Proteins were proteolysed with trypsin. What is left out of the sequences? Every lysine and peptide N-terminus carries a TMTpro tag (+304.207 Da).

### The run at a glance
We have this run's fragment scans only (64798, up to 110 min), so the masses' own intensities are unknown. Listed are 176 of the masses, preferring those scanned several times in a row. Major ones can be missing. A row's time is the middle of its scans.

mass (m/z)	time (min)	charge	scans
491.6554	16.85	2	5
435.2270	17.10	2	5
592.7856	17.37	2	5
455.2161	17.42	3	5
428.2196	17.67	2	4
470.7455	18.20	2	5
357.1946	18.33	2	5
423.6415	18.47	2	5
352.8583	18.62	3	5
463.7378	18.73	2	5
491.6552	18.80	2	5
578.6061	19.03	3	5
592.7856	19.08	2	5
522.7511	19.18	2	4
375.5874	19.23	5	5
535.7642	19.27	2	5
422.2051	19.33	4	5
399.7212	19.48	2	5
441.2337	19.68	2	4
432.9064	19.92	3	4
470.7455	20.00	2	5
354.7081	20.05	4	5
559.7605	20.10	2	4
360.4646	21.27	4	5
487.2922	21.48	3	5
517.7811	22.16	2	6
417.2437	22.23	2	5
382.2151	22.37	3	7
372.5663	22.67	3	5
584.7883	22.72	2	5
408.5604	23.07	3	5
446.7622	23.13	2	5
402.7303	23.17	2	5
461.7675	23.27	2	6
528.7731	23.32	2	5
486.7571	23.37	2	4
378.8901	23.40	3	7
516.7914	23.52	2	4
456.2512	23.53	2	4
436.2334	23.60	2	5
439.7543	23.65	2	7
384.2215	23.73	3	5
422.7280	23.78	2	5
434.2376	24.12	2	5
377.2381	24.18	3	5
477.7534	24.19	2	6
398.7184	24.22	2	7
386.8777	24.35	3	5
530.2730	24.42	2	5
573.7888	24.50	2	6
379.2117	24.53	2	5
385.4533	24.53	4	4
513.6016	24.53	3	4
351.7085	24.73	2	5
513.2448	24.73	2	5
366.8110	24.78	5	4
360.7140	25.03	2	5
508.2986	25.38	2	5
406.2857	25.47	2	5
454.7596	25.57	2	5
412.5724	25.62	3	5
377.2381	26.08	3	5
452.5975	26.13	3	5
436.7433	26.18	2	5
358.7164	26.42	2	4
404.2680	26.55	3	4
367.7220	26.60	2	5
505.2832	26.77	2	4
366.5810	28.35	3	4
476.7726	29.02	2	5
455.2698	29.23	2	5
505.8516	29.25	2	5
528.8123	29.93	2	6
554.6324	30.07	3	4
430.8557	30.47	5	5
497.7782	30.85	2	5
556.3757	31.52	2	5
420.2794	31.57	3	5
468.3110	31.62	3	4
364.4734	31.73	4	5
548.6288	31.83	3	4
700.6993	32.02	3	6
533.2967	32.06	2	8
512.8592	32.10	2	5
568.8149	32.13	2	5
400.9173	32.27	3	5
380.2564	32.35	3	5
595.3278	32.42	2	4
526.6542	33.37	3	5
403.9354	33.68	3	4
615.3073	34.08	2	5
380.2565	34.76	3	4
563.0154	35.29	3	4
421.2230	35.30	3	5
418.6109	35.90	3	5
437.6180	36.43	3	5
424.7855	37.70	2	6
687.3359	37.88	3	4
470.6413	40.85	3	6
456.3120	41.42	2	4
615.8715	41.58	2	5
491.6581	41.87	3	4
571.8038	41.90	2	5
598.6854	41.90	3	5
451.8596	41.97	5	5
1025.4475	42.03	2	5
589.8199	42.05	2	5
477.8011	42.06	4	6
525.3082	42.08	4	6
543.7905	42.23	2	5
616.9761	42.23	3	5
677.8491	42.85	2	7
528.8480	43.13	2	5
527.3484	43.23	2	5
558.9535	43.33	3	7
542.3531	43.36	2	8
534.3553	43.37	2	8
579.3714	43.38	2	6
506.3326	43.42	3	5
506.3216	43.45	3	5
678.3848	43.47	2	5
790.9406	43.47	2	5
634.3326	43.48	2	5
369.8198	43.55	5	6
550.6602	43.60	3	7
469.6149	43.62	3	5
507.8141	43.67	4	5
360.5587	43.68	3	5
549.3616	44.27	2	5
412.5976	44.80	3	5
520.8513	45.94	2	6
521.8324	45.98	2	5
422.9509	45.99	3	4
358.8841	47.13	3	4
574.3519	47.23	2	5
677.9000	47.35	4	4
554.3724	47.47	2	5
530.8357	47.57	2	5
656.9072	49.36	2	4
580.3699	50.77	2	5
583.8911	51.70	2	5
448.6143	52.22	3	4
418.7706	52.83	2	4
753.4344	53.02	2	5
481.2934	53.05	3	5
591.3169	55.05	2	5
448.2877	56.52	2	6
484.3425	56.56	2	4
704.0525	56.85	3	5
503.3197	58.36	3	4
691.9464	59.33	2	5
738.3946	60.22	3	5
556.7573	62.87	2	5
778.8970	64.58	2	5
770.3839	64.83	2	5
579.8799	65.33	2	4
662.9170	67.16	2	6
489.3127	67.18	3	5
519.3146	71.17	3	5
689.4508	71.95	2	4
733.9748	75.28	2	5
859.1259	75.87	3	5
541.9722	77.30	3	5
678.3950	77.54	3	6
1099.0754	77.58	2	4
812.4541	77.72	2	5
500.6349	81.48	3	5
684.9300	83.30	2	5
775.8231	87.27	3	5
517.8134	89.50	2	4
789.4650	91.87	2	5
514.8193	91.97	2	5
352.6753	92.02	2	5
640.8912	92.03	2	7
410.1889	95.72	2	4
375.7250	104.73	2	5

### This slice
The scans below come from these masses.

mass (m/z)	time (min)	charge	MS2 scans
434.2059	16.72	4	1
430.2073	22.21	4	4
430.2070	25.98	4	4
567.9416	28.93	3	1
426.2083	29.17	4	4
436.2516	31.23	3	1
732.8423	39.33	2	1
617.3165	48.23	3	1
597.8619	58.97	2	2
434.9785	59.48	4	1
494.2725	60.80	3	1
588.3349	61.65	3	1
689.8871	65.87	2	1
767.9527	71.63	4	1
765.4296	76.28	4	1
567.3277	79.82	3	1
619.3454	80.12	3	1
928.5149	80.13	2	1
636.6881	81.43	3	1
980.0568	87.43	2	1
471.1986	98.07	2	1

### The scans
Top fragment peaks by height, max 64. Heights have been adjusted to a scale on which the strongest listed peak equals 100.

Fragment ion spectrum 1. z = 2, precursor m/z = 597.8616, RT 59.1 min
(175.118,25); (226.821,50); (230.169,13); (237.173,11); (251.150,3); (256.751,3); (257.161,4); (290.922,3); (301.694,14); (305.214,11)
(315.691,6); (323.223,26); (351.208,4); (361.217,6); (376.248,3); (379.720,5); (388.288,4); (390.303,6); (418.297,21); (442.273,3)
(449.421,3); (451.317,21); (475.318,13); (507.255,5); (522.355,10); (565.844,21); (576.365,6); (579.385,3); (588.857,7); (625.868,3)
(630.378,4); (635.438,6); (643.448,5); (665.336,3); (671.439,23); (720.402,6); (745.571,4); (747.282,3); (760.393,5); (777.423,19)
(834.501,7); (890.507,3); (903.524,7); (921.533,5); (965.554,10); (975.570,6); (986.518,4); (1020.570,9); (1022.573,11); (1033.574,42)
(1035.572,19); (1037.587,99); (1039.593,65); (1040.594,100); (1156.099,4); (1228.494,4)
Interpretation: LGPVYSVR
Confidence in the match: very high
Alternatives: none close
Fragment assignments: 175.118 = y1, 257.161 = y2-NH3, 305.214 = tag ion, 361.217 = y3, 390.303 = a1, 418.297 = b1, 475.318 = b2, 507.255 = y4-NH3, 588.857 = parent-H2O++, 643.448 = a4, 671.439 = b4, 720.402 = y6, 760.393 = y7-NH3, 777.423 = y7, 834.501 = b5, 903.524 = b6-H2O, 921.533 = b6

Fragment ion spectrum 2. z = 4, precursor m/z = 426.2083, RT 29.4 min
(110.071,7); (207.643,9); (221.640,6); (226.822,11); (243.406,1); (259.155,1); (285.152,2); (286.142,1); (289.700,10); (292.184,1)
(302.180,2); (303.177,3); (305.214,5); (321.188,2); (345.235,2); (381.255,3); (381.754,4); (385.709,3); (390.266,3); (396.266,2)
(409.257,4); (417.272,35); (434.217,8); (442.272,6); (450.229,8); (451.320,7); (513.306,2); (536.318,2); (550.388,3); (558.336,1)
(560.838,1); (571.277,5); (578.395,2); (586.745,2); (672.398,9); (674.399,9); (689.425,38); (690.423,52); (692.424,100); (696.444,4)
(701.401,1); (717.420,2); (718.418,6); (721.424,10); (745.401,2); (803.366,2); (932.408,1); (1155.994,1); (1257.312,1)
Interpretation: HAQEEMTHMQR
Confidence in the match: high
Alternatives: none close
Fragment assignments: 110.071 = imm(H), 221.640 = b1++, 286.142 = y4++, 303.177 = y2, 305.214 = tag ion, 321.188 = b3++, 385.709 = b4++, 434.217 = y3, 442.272 = b1, 450.229 = b5++, 513.306 = b2, 571.277 = y4, 586.745 = y9-NH3++, 803.366 = y6, 932.408 = y7

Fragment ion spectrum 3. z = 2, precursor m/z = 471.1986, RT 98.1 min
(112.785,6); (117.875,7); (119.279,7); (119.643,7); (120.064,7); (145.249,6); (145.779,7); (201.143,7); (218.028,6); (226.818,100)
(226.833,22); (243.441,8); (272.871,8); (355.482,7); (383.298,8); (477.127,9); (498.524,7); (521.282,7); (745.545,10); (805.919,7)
Interpretation: no reliable match

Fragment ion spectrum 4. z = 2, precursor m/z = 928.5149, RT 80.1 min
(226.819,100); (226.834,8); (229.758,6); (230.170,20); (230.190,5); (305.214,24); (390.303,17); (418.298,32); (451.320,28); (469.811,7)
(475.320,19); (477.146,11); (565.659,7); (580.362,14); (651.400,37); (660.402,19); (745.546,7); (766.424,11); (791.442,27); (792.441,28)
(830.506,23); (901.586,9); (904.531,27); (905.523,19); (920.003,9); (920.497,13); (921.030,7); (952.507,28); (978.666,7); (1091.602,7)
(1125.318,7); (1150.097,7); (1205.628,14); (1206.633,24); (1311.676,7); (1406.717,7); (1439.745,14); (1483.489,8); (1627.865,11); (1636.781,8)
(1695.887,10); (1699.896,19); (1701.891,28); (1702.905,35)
Interpretation: IGANMIWDAEK
Confidence in the match: very high
Alternatives: none close
Fragment assignments: 305.214 = tag ion, 390.303 = a1, 418.298 = b1, 451.320 = y1, 475.320 = b2, 580.362 = y2, 651.400 = y3, 660.402 = b4, 766.424 = y4, 791.442 = b5, 904.531 = b6, 920.003 = parent-NH3++, 920.497 = parent-NH3++ 13C, 952.507 = y5, 1205.628 = b8

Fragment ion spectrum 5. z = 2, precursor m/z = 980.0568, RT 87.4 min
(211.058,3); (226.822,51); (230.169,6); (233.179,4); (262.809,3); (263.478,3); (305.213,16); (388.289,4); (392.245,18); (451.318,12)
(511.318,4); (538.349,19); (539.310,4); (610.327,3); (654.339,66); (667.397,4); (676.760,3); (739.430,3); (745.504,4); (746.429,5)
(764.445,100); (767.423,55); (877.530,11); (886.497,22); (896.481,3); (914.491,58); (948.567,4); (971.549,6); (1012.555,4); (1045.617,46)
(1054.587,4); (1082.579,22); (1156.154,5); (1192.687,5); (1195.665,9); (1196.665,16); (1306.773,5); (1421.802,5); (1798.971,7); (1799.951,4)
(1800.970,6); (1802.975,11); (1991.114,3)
Interpretation: SFDLFPALPESK
Confidence in the match: very high
Alternatives: none close
Fragment assignments: 305.213 = tag ion, 392.245 = b1, 451.318 = y1, 511.318 = a2, 538.349 = y2, 539.310 = b2, 654.339 = b3, 667.397 = y3, 739.430 = a4, 746.429 = y4-H2O, 764.445 = y4, 767.423 = b4, 877.530 = y5, 886.497 = a5, 896.481 = b5-H2O, 914.491 = b5, 948.567 = y6, 971.549 = parent-NH3++, 1045.617 = y7, 1054.587 = a7, 1082.579 = b7, 1192.687 = y8, 1195.665 = b8

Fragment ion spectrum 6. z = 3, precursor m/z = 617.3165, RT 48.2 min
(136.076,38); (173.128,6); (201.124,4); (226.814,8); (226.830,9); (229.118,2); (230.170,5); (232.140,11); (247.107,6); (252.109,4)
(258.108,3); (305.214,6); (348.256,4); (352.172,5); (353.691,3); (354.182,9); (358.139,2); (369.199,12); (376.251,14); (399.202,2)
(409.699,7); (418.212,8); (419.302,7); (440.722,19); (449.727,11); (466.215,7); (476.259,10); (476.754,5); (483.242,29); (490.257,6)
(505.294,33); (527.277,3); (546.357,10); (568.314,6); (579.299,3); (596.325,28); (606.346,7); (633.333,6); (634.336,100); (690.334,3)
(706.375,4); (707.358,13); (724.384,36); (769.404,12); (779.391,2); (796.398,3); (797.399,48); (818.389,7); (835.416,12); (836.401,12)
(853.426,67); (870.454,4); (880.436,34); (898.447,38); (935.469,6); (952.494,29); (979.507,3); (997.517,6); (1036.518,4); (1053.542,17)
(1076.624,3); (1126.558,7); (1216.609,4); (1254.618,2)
Interpretation: AQ(deam)EYTVEQLNHGR
Confidence in the match: very high
Alternatives: none close
Fragment assignments: 136.076 = imm(Y), 173.128 = internal TV-CO, 201.124 = internal TV, 229.118 = internal VE, 232.140 = y2, 252.109 = internal NH, 258.108 = internal EQ, 305.214 = tag ion, 348.256 = a1, 352.172 = y3-NH3, 354.182 = y6-NH3++, 369.199 = y3, 376.251 = b1, 418.212 = y7-H2O++, 466.215 = y4-NH3, 476.754 = y8++, 483.242 = y4, 505.294 = b2, 527.277 = y9++, 579.299 = y5-NH3, 596.325 = y5, 606.346 = a3, 634.336 = b3, 707.358 = y6-NH3, 724.384 = y6, 769.404 = a4, 779.391 = b4-H2O, 797.399 = b4, 835.416 = y7-H2O, 836.401 = y7-NH3, 853.426 = y7, 870.454 = a5, 880.436 = b5-H2O, 898.447 = b5, 935.469 = y8-NH3, 952.494 = y8, 979.507 = b6-H2O, 997.517 = b6, 1036.518 = y9-NH3, 1053.542 = y9, 1126.558 = b7, 1216.609 = y10, 1254.618 = b8

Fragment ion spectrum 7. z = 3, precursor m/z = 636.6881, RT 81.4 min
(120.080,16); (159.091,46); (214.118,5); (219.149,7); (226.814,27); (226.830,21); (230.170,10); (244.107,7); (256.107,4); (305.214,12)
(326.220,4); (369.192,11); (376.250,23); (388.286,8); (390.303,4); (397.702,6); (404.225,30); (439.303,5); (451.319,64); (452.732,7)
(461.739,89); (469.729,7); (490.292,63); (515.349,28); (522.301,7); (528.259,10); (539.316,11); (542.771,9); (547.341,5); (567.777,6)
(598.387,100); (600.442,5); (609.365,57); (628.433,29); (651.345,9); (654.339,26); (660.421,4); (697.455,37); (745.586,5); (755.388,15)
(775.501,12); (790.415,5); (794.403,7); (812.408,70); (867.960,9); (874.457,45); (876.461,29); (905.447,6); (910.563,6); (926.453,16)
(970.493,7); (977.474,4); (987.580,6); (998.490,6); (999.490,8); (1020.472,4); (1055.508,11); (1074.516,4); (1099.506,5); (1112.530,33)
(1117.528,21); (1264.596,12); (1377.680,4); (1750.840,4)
Interpretation: AYDTGWGGVVFK
Confidence in the match: very high
Alternatives: none close
Fragment assignments: 120.080 = imm(F), 159.091 = imm(W), 214.118 = internal GGV, 244.107 = internal GW, 305.214 = tag ion, 376.250 = b1, 451.319 = y1, 539.316 = b2, 598.387 = y2, 654.339 = b3, 697.455 = y3, 755.388 = b4, 794.403 = b5-H2O, 812.408 = b5, 910.563 = y6, 970.493 = a6, 998.490 = b6, 1055.508 = b7, 1112.530 = b8

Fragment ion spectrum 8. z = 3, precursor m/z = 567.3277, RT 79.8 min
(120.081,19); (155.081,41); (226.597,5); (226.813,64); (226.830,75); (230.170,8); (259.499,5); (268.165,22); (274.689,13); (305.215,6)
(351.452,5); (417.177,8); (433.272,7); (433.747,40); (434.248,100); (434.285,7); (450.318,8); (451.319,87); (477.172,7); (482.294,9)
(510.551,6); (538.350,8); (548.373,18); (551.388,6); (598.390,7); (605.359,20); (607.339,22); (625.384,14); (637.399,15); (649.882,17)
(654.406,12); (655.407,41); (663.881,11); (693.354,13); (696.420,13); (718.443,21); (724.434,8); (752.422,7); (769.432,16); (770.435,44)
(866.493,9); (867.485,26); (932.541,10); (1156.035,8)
Interpretation: QTALVDMWK
Confidence in the match: very high
Alternatives: none close
Fragment assignments: 305.215 = tag ion, 433.272 = b1, 451.319 = y1, 605.359 = b3, 637.399 = y2, 718.443 = b4, 932.541 = b6

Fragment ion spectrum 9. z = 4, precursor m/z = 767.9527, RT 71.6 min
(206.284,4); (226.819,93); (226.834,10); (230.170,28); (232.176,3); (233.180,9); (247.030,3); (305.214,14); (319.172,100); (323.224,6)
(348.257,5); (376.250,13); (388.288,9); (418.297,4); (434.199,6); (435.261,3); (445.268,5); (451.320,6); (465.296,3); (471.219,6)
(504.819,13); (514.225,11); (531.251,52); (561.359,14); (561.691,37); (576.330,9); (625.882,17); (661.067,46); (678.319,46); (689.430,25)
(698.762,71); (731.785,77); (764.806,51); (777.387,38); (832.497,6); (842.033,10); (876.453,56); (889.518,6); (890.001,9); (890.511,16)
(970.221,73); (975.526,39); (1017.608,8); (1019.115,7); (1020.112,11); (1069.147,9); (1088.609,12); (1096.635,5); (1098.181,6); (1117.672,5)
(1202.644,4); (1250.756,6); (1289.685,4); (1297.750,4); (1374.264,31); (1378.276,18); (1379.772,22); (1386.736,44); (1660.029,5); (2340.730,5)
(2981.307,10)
Interpretation: AAEKIEKPSNIVVVFPDSGR
Confidence in the match: very high
Alternatives: none close
Fragment assignments: 305.214 = tag ion, 319.172 = y3, 348.257 = a1, 376.250 = b1, 434.199 = y4, 504.819 = b4++, 514.225 = y5-NH3, 531.251 = y5, 561.359 = b5++, 561.691 = b7+++, 576.330 = b3, 625.882 = b6++, 661.067 = b10+++, 678.319 = y6, 698.762 = b11+++, 731.785 = b12+++, 764.806 = b13+++, 777.387 = y7, 842.033 = b7++, 876.453 = y8, 975.526 = y9, 1088.609 = y10, 1202.644 = y11, 1250.756 = b6, 1289.685 = y12, 1386.736 = y13

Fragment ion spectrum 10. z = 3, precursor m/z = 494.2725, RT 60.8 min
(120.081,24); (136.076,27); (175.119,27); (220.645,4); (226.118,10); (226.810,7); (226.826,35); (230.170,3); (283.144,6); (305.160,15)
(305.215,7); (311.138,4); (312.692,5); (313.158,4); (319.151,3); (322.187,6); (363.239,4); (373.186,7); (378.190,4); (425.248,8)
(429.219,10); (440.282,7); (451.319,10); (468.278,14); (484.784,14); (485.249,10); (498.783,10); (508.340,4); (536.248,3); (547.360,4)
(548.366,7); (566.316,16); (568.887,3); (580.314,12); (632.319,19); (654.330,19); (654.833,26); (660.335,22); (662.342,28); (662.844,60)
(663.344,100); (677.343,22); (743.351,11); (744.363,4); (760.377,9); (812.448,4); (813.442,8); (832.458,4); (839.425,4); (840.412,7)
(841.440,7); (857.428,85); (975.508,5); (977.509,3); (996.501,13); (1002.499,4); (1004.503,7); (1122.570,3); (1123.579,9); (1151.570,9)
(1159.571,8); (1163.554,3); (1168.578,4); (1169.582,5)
Interpretation: YRPQFYFR
Confidence in the match: very high
Alternatives: none close
Fragment assignments: 120.081 = imm(F), 136.076 = imm(Y), 175.119 = y1, 305.160 = y2-NH3, 305.215 = tag ion, 312.692 = b2++, 322.187 = y2, 373.186 = internal PQF, 425.248 = b4++, 429.219 = y6++, 440.282 = a1, 468.278 = b1, 485.249 = y3, 498.783 = b5++, 536.248 = internal PQFY, 580.314 = b6++, 632.319 = y4, 743.351 = y5-NH3, 760.377 = y5, 832.458 = b4-NH3, 857.428 = y6, 996.501 = y7-NH3

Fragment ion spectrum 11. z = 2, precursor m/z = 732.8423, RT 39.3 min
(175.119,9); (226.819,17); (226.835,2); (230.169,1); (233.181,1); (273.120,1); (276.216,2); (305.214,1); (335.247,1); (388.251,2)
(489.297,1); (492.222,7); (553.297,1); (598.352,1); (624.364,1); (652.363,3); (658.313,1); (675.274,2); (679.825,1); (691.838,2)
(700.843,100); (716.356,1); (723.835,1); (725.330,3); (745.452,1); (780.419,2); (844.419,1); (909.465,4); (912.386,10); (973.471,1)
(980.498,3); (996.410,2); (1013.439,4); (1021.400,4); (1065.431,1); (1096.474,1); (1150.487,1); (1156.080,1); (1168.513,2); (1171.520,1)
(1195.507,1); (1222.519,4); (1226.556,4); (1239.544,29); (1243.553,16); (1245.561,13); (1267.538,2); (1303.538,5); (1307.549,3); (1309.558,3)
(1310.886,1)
Interpretation: M(ox)TYQEAMDR
Confidence in the match: high
Alternatives: none close
Fragment assignments: 175.119 = y1, 273.120 = y2-NH3, 305.214 = tag ion, 489.297 = b2-CH4SO, 492.222 = y4, 553.297 = b2, 652.363 = b3-CH4SO, 700.843 = parent-CH4SO++, 716.356 = b3, 723.835 = parent-H2O++, 780.419 = b4-CH4SO, 844.419 = b4, 909.465 = b5-CH4SO, 912.386 = y7, 973.471 = b5, 980.498 = b6-CH4SO, 996.410 = y8-NH3, 1013.439 = y8

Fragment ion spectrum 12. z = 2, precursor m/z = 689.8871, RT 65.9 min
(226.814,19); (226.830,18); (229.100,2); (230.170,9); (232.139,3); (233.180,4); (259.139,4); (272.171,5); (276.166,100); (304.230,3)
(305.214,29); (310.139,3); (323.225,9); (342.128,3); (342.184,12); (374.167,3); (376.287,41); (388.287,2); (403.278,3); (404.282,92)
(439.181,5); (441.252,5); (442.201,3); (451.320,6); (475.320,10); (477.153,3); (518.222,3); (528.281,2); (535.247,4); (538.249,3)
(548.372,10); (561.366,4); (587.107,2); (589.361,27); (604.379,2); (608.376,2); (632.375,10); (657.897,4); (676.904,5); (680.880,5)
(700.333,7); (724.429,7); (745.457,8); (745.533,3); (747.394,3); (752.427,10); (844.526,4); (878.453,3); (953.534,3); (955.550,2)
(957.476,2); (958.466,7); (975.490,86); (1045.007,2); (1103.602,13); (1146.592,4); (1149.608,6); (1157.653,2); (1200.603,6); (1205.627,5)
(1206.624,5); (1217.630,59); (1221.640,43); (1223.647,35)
Interpretation: VPMLVSGDTR
Confidence in the match: very high
Alternatives: none close
Fragment assignments: 229.100 = internal PM, 259.139 = y2-NH3, 276.166 = y2, 305.214 = tag ion, 342.184 = internal PML, 374.167 = y3-NH3, 376.287 = a1, 404.282 = b1, 441.252 = internal PMLV, 518.222 = y5-NH3, 528.281 = internal PMLVS, 535.247 = y5, 604.379 = a3, 632.375 = b3, 680.880 = parent-H2O++, 745.457 = b4, 747.394 = y7, 844.526 = b5, 957.476 = y9-H2O, 958.466 = y9-NH3, 975.490 = y9, 1103.602 = b8

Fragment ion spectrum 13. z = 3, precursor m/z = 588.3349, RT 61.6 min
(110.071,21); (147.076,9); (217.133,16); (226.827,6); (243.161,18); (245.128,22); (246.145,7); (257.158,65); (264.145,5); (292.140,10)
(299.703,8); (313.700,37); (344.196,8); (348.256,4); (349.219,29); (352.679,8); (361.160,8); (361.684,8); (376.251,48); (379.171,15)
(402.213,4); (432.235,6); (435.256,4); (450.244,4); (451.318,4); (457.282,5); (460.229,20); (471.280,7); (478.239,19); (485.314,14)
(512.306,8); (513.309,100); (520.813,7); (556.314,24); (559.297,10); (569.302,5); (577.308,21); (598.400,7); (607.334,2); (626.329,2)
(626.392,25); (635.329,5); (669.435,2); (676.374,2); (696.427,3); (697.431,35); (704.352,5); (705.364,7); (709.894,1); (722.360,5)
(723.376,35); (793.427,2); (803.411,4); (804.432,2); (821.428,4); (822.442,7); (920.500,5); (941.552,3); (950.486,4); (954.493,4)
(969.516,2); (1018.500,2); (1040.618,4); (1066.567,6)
Interpretation: AHLAPFVPGHSVVQ
Confidence in the match: very high
Alternatives: none close
Fragment assignments: 110.071 = imm(H), 147.076 = y1, 217.133 = internal PF-CO, 245.128 = internal PF, 246.145 = y2, 257.158 = b2++, 292.140 = internal PGH, 313.700 = b3++, 344.196 = internal PFV, 348.256 = a1, 349.219 = b4++, 376.251 = b1, 379.171 = internal PGHS, 471.280 = b6++, 478.239 = internal PGHSV, 485.314 = a2, 513.309 = b2, 520.813 = b7++, 569.302 = y5, 577.308 = internal PGHSVV, 598.400 = a3, 626.329 = y6, 626.392 = b3, 635.329 = internal PFVPGH, 669.435 = a4, 697.431 = b4, 705.364 = y7-H2O, 709.894 = b11++, 723.376 = y7, 804.432 = y8-H2O, 822.442 = y8, 941.552 = b6, 969.516 = y9, 1040.618 = b7, 1066.567 = y10

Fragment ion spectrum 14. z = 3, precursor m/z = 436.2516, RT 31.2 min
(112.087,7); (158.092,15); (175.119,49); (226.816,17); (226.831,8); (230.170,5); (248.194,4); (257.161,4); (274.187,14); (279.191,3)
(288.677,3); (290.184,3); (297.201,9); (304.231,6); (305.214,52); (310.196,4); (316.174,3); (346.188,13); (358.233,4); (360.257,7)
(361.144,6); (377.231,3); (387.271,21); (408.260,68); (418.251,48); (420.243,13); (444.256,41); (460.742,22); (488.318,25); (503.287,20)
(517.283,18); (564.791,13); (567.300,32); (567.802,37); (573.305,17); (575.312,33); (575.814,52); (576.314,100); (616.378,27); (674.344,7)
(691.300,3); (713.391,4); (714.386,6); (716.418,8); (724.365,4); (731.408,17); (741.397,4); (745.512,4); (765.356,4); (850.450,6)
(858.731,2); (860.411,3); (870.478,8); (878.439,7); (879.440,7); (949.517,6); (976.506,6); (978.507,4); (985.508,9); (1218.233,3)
Interpretation: DRDQTLVR
Confidence in the match: very high
Alternatives: none close
Fragment assignments: 112.087 = imm(R-NH3), 158.092 = y1-NH3, 175.119 = y1, 257.161 = y2-NH3, 274.187 = y2, 288.677 = b2++, 305.214 = tag ion, 346.188 = b3++, 387.271 = y3, 420.243 = b1, 444.256 = y7++, 460.742 = b5++, 488.318 = y4, 517.283 = b6++, 616.378 = y5, 674.344 = b3-NH3, 713.391 = y6-H2O, 731.408 = y6, 870.478 = y7-NH3

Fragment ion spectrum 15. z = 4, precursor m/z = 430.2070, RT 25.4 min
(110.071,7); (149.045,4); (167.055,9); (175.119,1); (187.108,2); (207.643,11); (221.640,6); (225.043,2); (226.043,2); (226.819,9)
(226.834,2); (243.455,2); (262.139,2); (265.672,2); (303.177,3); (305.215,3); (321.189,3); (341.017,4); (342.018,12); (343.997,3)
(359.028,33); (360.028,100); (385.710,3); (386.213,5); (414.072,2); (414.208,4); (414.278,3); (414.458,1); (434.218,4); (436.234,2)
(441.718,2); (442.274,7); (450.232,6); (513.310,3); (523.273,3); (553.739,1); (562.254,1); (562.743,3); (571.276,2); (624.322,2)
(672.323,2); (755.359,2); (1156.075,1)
Relative to scan 2, the neutral mass is about 15.99 Da heavier. Shared peaks include that scan's b1++, b2, b3++, b4++, b5++, y2, y3 and y4.
Interpretation: HAQEEM(ox)THMQR
Confidence in the match: very high
Alternatives: none close
Fragment assignments: 110.071 = imm(H), 175.119 = y1, 221.640 = b1++, 303.177 = y2, 305.215 = tag ion, 321.189 = b3++, 385.710 = b4++, 414.208 = parent-CH4SO++++, 414.278 = a1, 414.458 = parent-CH4SO++++ 13C, 434.218 = y3, 441.718 = b5-NH3++, 442.274 = b1, 450.232 = b5++, 513.310 = b2, 571.276 = y4, 672.323 = y5, 755.359 = y6-CH4SO

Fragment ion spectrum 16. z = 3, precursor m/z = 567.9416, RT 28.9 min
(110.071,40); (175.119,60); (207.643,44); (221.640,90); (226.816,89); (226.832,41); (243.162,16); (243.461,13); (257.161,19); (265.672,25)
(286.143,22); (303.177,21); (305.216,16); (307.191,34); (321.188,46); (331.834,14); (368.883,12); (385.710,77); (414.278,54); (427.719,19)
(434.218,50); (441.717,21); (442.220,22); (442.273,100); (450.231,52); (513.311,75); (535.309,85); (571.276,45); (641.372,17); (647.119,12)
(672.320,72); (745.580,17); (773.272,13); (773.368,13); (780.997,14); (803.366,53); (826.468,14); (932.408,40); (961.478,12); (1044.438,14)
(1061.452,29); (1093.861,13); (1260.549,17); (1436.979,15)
Same neutral mass as scan 2, in a different charge state and at about the same time. Shared peaks include scan 2's b4++, b5++, y2, y3, y4, y4++, y6 and y7.
Interpretation: HAQEEMTHMQR
Confidence in the match: very high
Alternatives: none close
Fragment assignments: 110.071 = imm(H), 175.119 = y1, 221.640 = b1++, 257.161 = b2++, 286.143 = y4++, 303.177 = y2, 305.216 = tag ion, 321.188 = b3++, 385.710 = b4++, 414.278 = a1, 434.218 = y3, 441.717 = b5-NH3++, 442.220 = b5-NH3++ 13C, 442.273 = b1, 450.231 = b5++, 513.311 = b2, 571.276 = y4, 641.372 = b3, 672.320 = y5, 803.366 = y6, 932.408 = y7, 1061.452 = y8, 1260.549 = y10

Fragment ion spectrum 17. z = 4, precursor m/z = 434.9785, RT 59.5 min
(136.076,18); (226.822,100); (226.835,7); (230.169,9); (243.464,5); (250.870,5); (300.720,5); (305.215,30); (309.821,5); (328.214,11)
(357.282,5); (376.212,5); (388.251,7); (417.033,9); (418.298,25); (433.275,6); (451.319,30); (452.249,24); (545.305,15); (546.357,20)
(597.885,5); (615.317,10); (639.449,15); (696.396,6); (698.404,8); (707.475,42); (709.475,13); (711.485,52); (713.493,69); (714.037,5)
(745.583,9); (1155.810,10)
Interpretation: no peptide assigned

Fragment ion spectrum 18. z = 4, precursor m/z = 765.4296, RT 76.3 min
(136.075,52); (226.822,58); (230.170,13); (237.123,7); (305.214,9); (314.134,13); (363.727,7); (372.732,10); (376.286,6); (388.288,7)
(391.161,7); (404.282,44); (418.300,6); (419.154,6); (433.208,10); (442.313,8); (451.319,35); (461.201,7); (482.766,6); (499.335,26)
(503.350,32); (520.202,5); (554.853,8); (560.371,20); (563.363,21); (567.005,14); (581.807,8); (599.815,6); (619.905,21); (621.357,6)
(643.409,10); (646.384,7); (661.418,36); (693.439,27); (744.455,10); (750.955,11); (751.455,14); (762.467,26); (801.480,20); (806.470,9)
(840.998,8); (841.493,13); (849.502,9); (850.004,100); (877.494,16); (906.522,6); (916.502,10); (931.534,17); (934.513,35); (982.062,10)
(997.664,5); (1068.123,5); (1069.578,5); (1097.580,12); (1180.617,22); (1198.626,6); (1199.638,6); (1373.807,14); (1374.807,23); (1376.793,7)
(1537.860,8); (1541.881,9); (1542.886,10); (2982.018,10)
Interpretation: VVGTTNGYTYPTDFLQNKK
Confidence in the match: very high
Alternatives: none close
Fragment assignments: 136.075 = imm(Y), 305.214 = tag ion, 314.134 = internal PTD, 376.286 = a1, 404.282 = b1, 442.313 = y2++, 451.319 = y1, 461.201 = internal PTDF, 499.335 = y3++, 503.350 = b2, 554.853 = y4-NH3++, 560.371 = b3, 563.363 = y4++, 567.005 = y9+++, 619.905 = y5++, 621.357 = y10+++, 643.409 = b4-H2O, 661.418 = b4, 693.439 = y6++, 744.455 = b5-H2O, 750.955 = y7++, 751.455 = y7++ 13C, 762.467 = b5, 801.480 = y8++, 840.998 = y9-H2O++, 841.493 = y9-NH3++, 850.004 = y9++, 916.502 = b7-NH3, 931.534 = y10++, 982.062 = y11++, 997.664 = y3, 1180.617 = b9-NH3, 1199.638 = y15++

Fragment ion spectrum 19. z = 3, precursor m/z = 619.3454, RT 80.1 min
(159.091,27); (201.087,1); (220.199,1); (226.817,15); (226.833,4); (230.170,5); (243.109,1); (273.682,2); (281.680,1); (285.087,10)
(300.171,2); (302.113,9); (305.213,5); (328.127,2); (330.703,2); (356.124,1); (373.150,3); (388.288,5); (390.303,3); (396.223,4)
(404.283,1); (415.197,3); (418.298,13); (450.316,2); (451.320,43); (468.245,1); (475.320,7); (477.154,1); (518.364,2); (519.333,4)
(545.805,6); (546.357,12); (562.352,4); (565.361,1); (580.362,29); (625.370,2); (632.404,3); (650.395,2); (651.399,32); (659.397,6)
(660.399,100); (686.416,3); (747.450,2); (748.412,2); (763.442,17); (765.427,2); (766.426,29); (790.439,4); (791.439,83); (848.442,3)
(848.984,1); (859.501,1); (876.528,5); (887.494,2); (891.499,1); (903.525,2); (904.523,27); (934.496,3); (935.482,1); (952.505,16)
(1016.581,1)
Same neutral mass as scan 4, at another charge and at about the same time. The peaks in common include that scan's b4, b5, b6, y1, y2, y3, y4 and y5.
Interpretation: IGANMIWDAEK
Confidence in the match: very high
Alternatives: none close
Fragment assignments: 159.091 = imm(W), 201.087 = internal AE, 243.109 = internal GAN, 281.680 = y2-H2O++, 300.171 = internal IW, 302.113 = internal WD, 305.213 = tag ion, 373.150 = internal WDA, 390.303 = a1, 415.197 = internal IWD, 418.298 = b1, 451.320 = y1, 468.245 = y5-NH3++, 475.320 = b2, 518.364 = a3, 546.357 = b3, 562.352 = y2-H2O, 580.362 = y2, 632.404 = a4, 651.399 = y3, 660.399 = b4, 748.412 = y4-H2O, 763.442 = a5, 766.426 = y4, 791.439 = b5, 876.528 = a6, 887.494 = b6-NH3, 904.523 = b6, 934.496 = y5-H2O, 935.482 = y5-NH3, 952.505 = y5

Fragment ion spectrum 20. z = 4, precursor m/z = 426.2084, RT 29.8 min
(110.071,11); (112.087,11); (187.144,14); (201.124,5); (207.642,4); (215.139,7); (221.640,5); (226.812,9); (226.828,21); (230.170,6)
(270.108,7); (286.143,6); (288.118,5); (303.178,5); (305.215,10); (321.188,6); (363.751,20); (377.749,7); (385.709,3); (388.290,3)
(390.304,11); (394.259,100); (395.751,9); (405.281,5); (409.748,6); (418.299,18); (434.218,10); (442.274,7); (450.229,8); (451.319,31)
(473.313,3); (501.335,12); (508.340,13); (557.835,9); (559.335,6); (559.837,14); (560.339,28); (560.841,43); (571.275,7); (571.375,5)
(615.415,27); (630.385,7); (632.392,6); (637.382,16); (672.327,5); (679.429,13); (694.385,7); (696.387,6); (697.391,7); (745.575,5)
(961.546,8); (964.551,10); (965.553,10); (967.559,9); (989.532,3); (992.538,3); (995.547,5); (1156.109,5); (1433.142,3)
Same precursor as scan 2 and at about the same time. The peaks in common include scan 2's b1++, b3++, b4++, b5++, y2, y3, y4 and y4++.
Interpretation: HAQEEMTHMQR
Confidence in the match: high
Alternatives: none close
Fragment assignments: 110.071 = imm(H), 112.087 = imm(R-NH3), 221.640 = b1++, 286.143 = y4++, 303.178 = y2, 305.215 = tag ion, 321.188 = b3++, 385.709 = b4++, 434.218 = y3, 442.274 = b1, 450.229 = b5++, 571.275 = y4, 672.327 = y5

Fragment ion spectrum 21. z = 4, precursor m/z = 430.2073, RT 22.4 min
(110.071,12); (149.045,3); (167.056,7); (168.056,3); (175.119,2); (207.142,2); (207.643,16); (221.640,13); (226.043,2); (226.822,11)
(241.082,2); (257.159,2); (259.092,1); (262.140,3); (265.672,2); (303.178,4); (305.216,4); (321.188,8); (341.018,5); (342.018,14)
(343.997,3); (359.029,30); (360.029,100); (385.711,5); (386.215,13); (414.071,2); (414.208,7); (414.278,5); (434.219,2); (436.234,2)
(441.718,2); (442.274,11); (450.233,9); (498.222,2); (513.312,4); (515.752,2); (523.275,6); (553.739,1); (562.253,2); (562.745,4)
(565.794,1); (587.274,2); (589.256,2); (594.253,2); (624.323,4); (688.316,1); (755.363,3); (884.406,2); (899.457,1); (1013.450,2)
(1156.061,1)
The same precursor as scan 15, but 3 min earlier. A modification may sit on another residue here, which would move the fragments between the two sites. Recurring here: scan 15's b1, b1++, b2, b3++, b4++, b5++, y1 and y2.
Interpretation: HAQEEMTHM(ox)QR
Confidence in the match: high
Alternatives: none close
Fragment assignments: 110.071 = imm(H), 175.119 = y1, 221.640 = b1++, 257.159 = b2++, 303.178 = y2, 305.216 = tag ion, 321.188 = b3++, 385.711 = b4++, 386.215 = y3-CH4SO, 414.208 = parent-CH4SO++++, 414.278 = a1, 441.718 = b5-NH3++, 442.274 = b1, 450.233 = b5++, 513.312 = b2, 515.752 = b6++, 523.275 = y4-CH4SO, 587.274 = y4, 594.253 = y9-H2O++, 624.323 = y5-CH4SO, 688.316 = y5, 755.363 = y6-CH4SO, 884.406 = y7-CH4SO, 899.457 = b5, 1013.450 = y8-CH4SO

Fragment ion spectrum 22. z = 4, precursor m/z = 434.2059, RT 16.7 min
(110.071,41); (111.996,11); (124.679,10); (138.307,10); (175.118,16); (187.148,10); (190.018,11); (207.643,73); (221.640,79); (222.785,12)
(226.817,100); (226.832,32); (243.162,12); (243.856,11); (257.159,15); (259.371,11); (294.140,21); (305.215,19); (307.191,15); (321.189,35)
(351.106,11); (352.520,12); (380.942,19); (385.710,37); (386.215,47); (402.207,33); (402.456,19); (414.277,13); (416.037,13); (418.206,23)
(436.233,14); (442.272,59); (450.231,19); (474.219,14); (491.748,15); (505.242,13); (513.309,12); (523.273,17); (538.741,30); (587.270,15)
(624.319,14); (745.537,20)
Against scan 21, this peptide measures about 15.99 Da heavier. Shared peaks include scan 21's b1++, b2, b2++, b3++, b4++, b5++, y1 and y4.
Interpretation: HAQEEM(ox)THM(ox)QR
Confidence in the match: very high
Alternatives: none close
Fragment assignments: 110.071 = imm(H), 175.118 = y1, 221.640 = b1++, 257.159 = b2++, 294.140 = y4++, 305.215 = tag ion, 321.189 = b3++, 385.710 = b4++, 386.215 = y3-CH4SO, 414.277 = a1, 418.206 = parent-CH4SO++++, 442.272 = b1, 450.231 = b5++, 513.309 = b2, 523.273 = y4-CH4SO, 587.270 = y4, 624.319 = y5-CH4SO

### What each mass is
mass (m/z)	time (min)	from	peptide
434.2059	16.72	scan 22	HAQEEM(ox)THM(ox)QR
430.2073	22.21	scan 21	HAQEEMTHM(ox)QR
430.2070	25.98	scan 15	HAQEEM(ox)THMQR
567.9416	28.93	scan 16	HAQEEMTHMQR
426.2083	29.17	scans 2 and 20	HAQEEMTHMQR
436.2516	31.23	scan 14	DRDQTLVR
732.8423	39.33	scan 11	M(ox)TYQEAMDR
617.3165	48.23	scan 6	AQ(deam)EYTVEQLNHGR
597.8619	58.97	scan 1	LGPVYSVR
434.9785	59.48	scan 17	unassigned
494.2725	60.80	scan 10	YRPQFYFR
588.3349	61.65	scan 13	AHLAPFVPGHSVVQ
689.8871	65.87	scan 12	VPMLVSGDTR
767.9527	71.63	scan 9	AAEKIEKPSNIVVVFPDSGR
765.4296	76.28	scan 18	VVGTTNGYTYPTDFLQNKK
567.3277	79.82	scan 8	QTALVDMWK
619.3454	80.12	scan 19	IGANMIWDAEK
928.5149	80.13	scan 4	IGANMIWDAEK
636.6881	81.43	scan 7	AYDTGWGGVVFK
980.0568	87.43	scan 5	SFDLFPALPESK
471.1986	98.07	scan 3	unassigned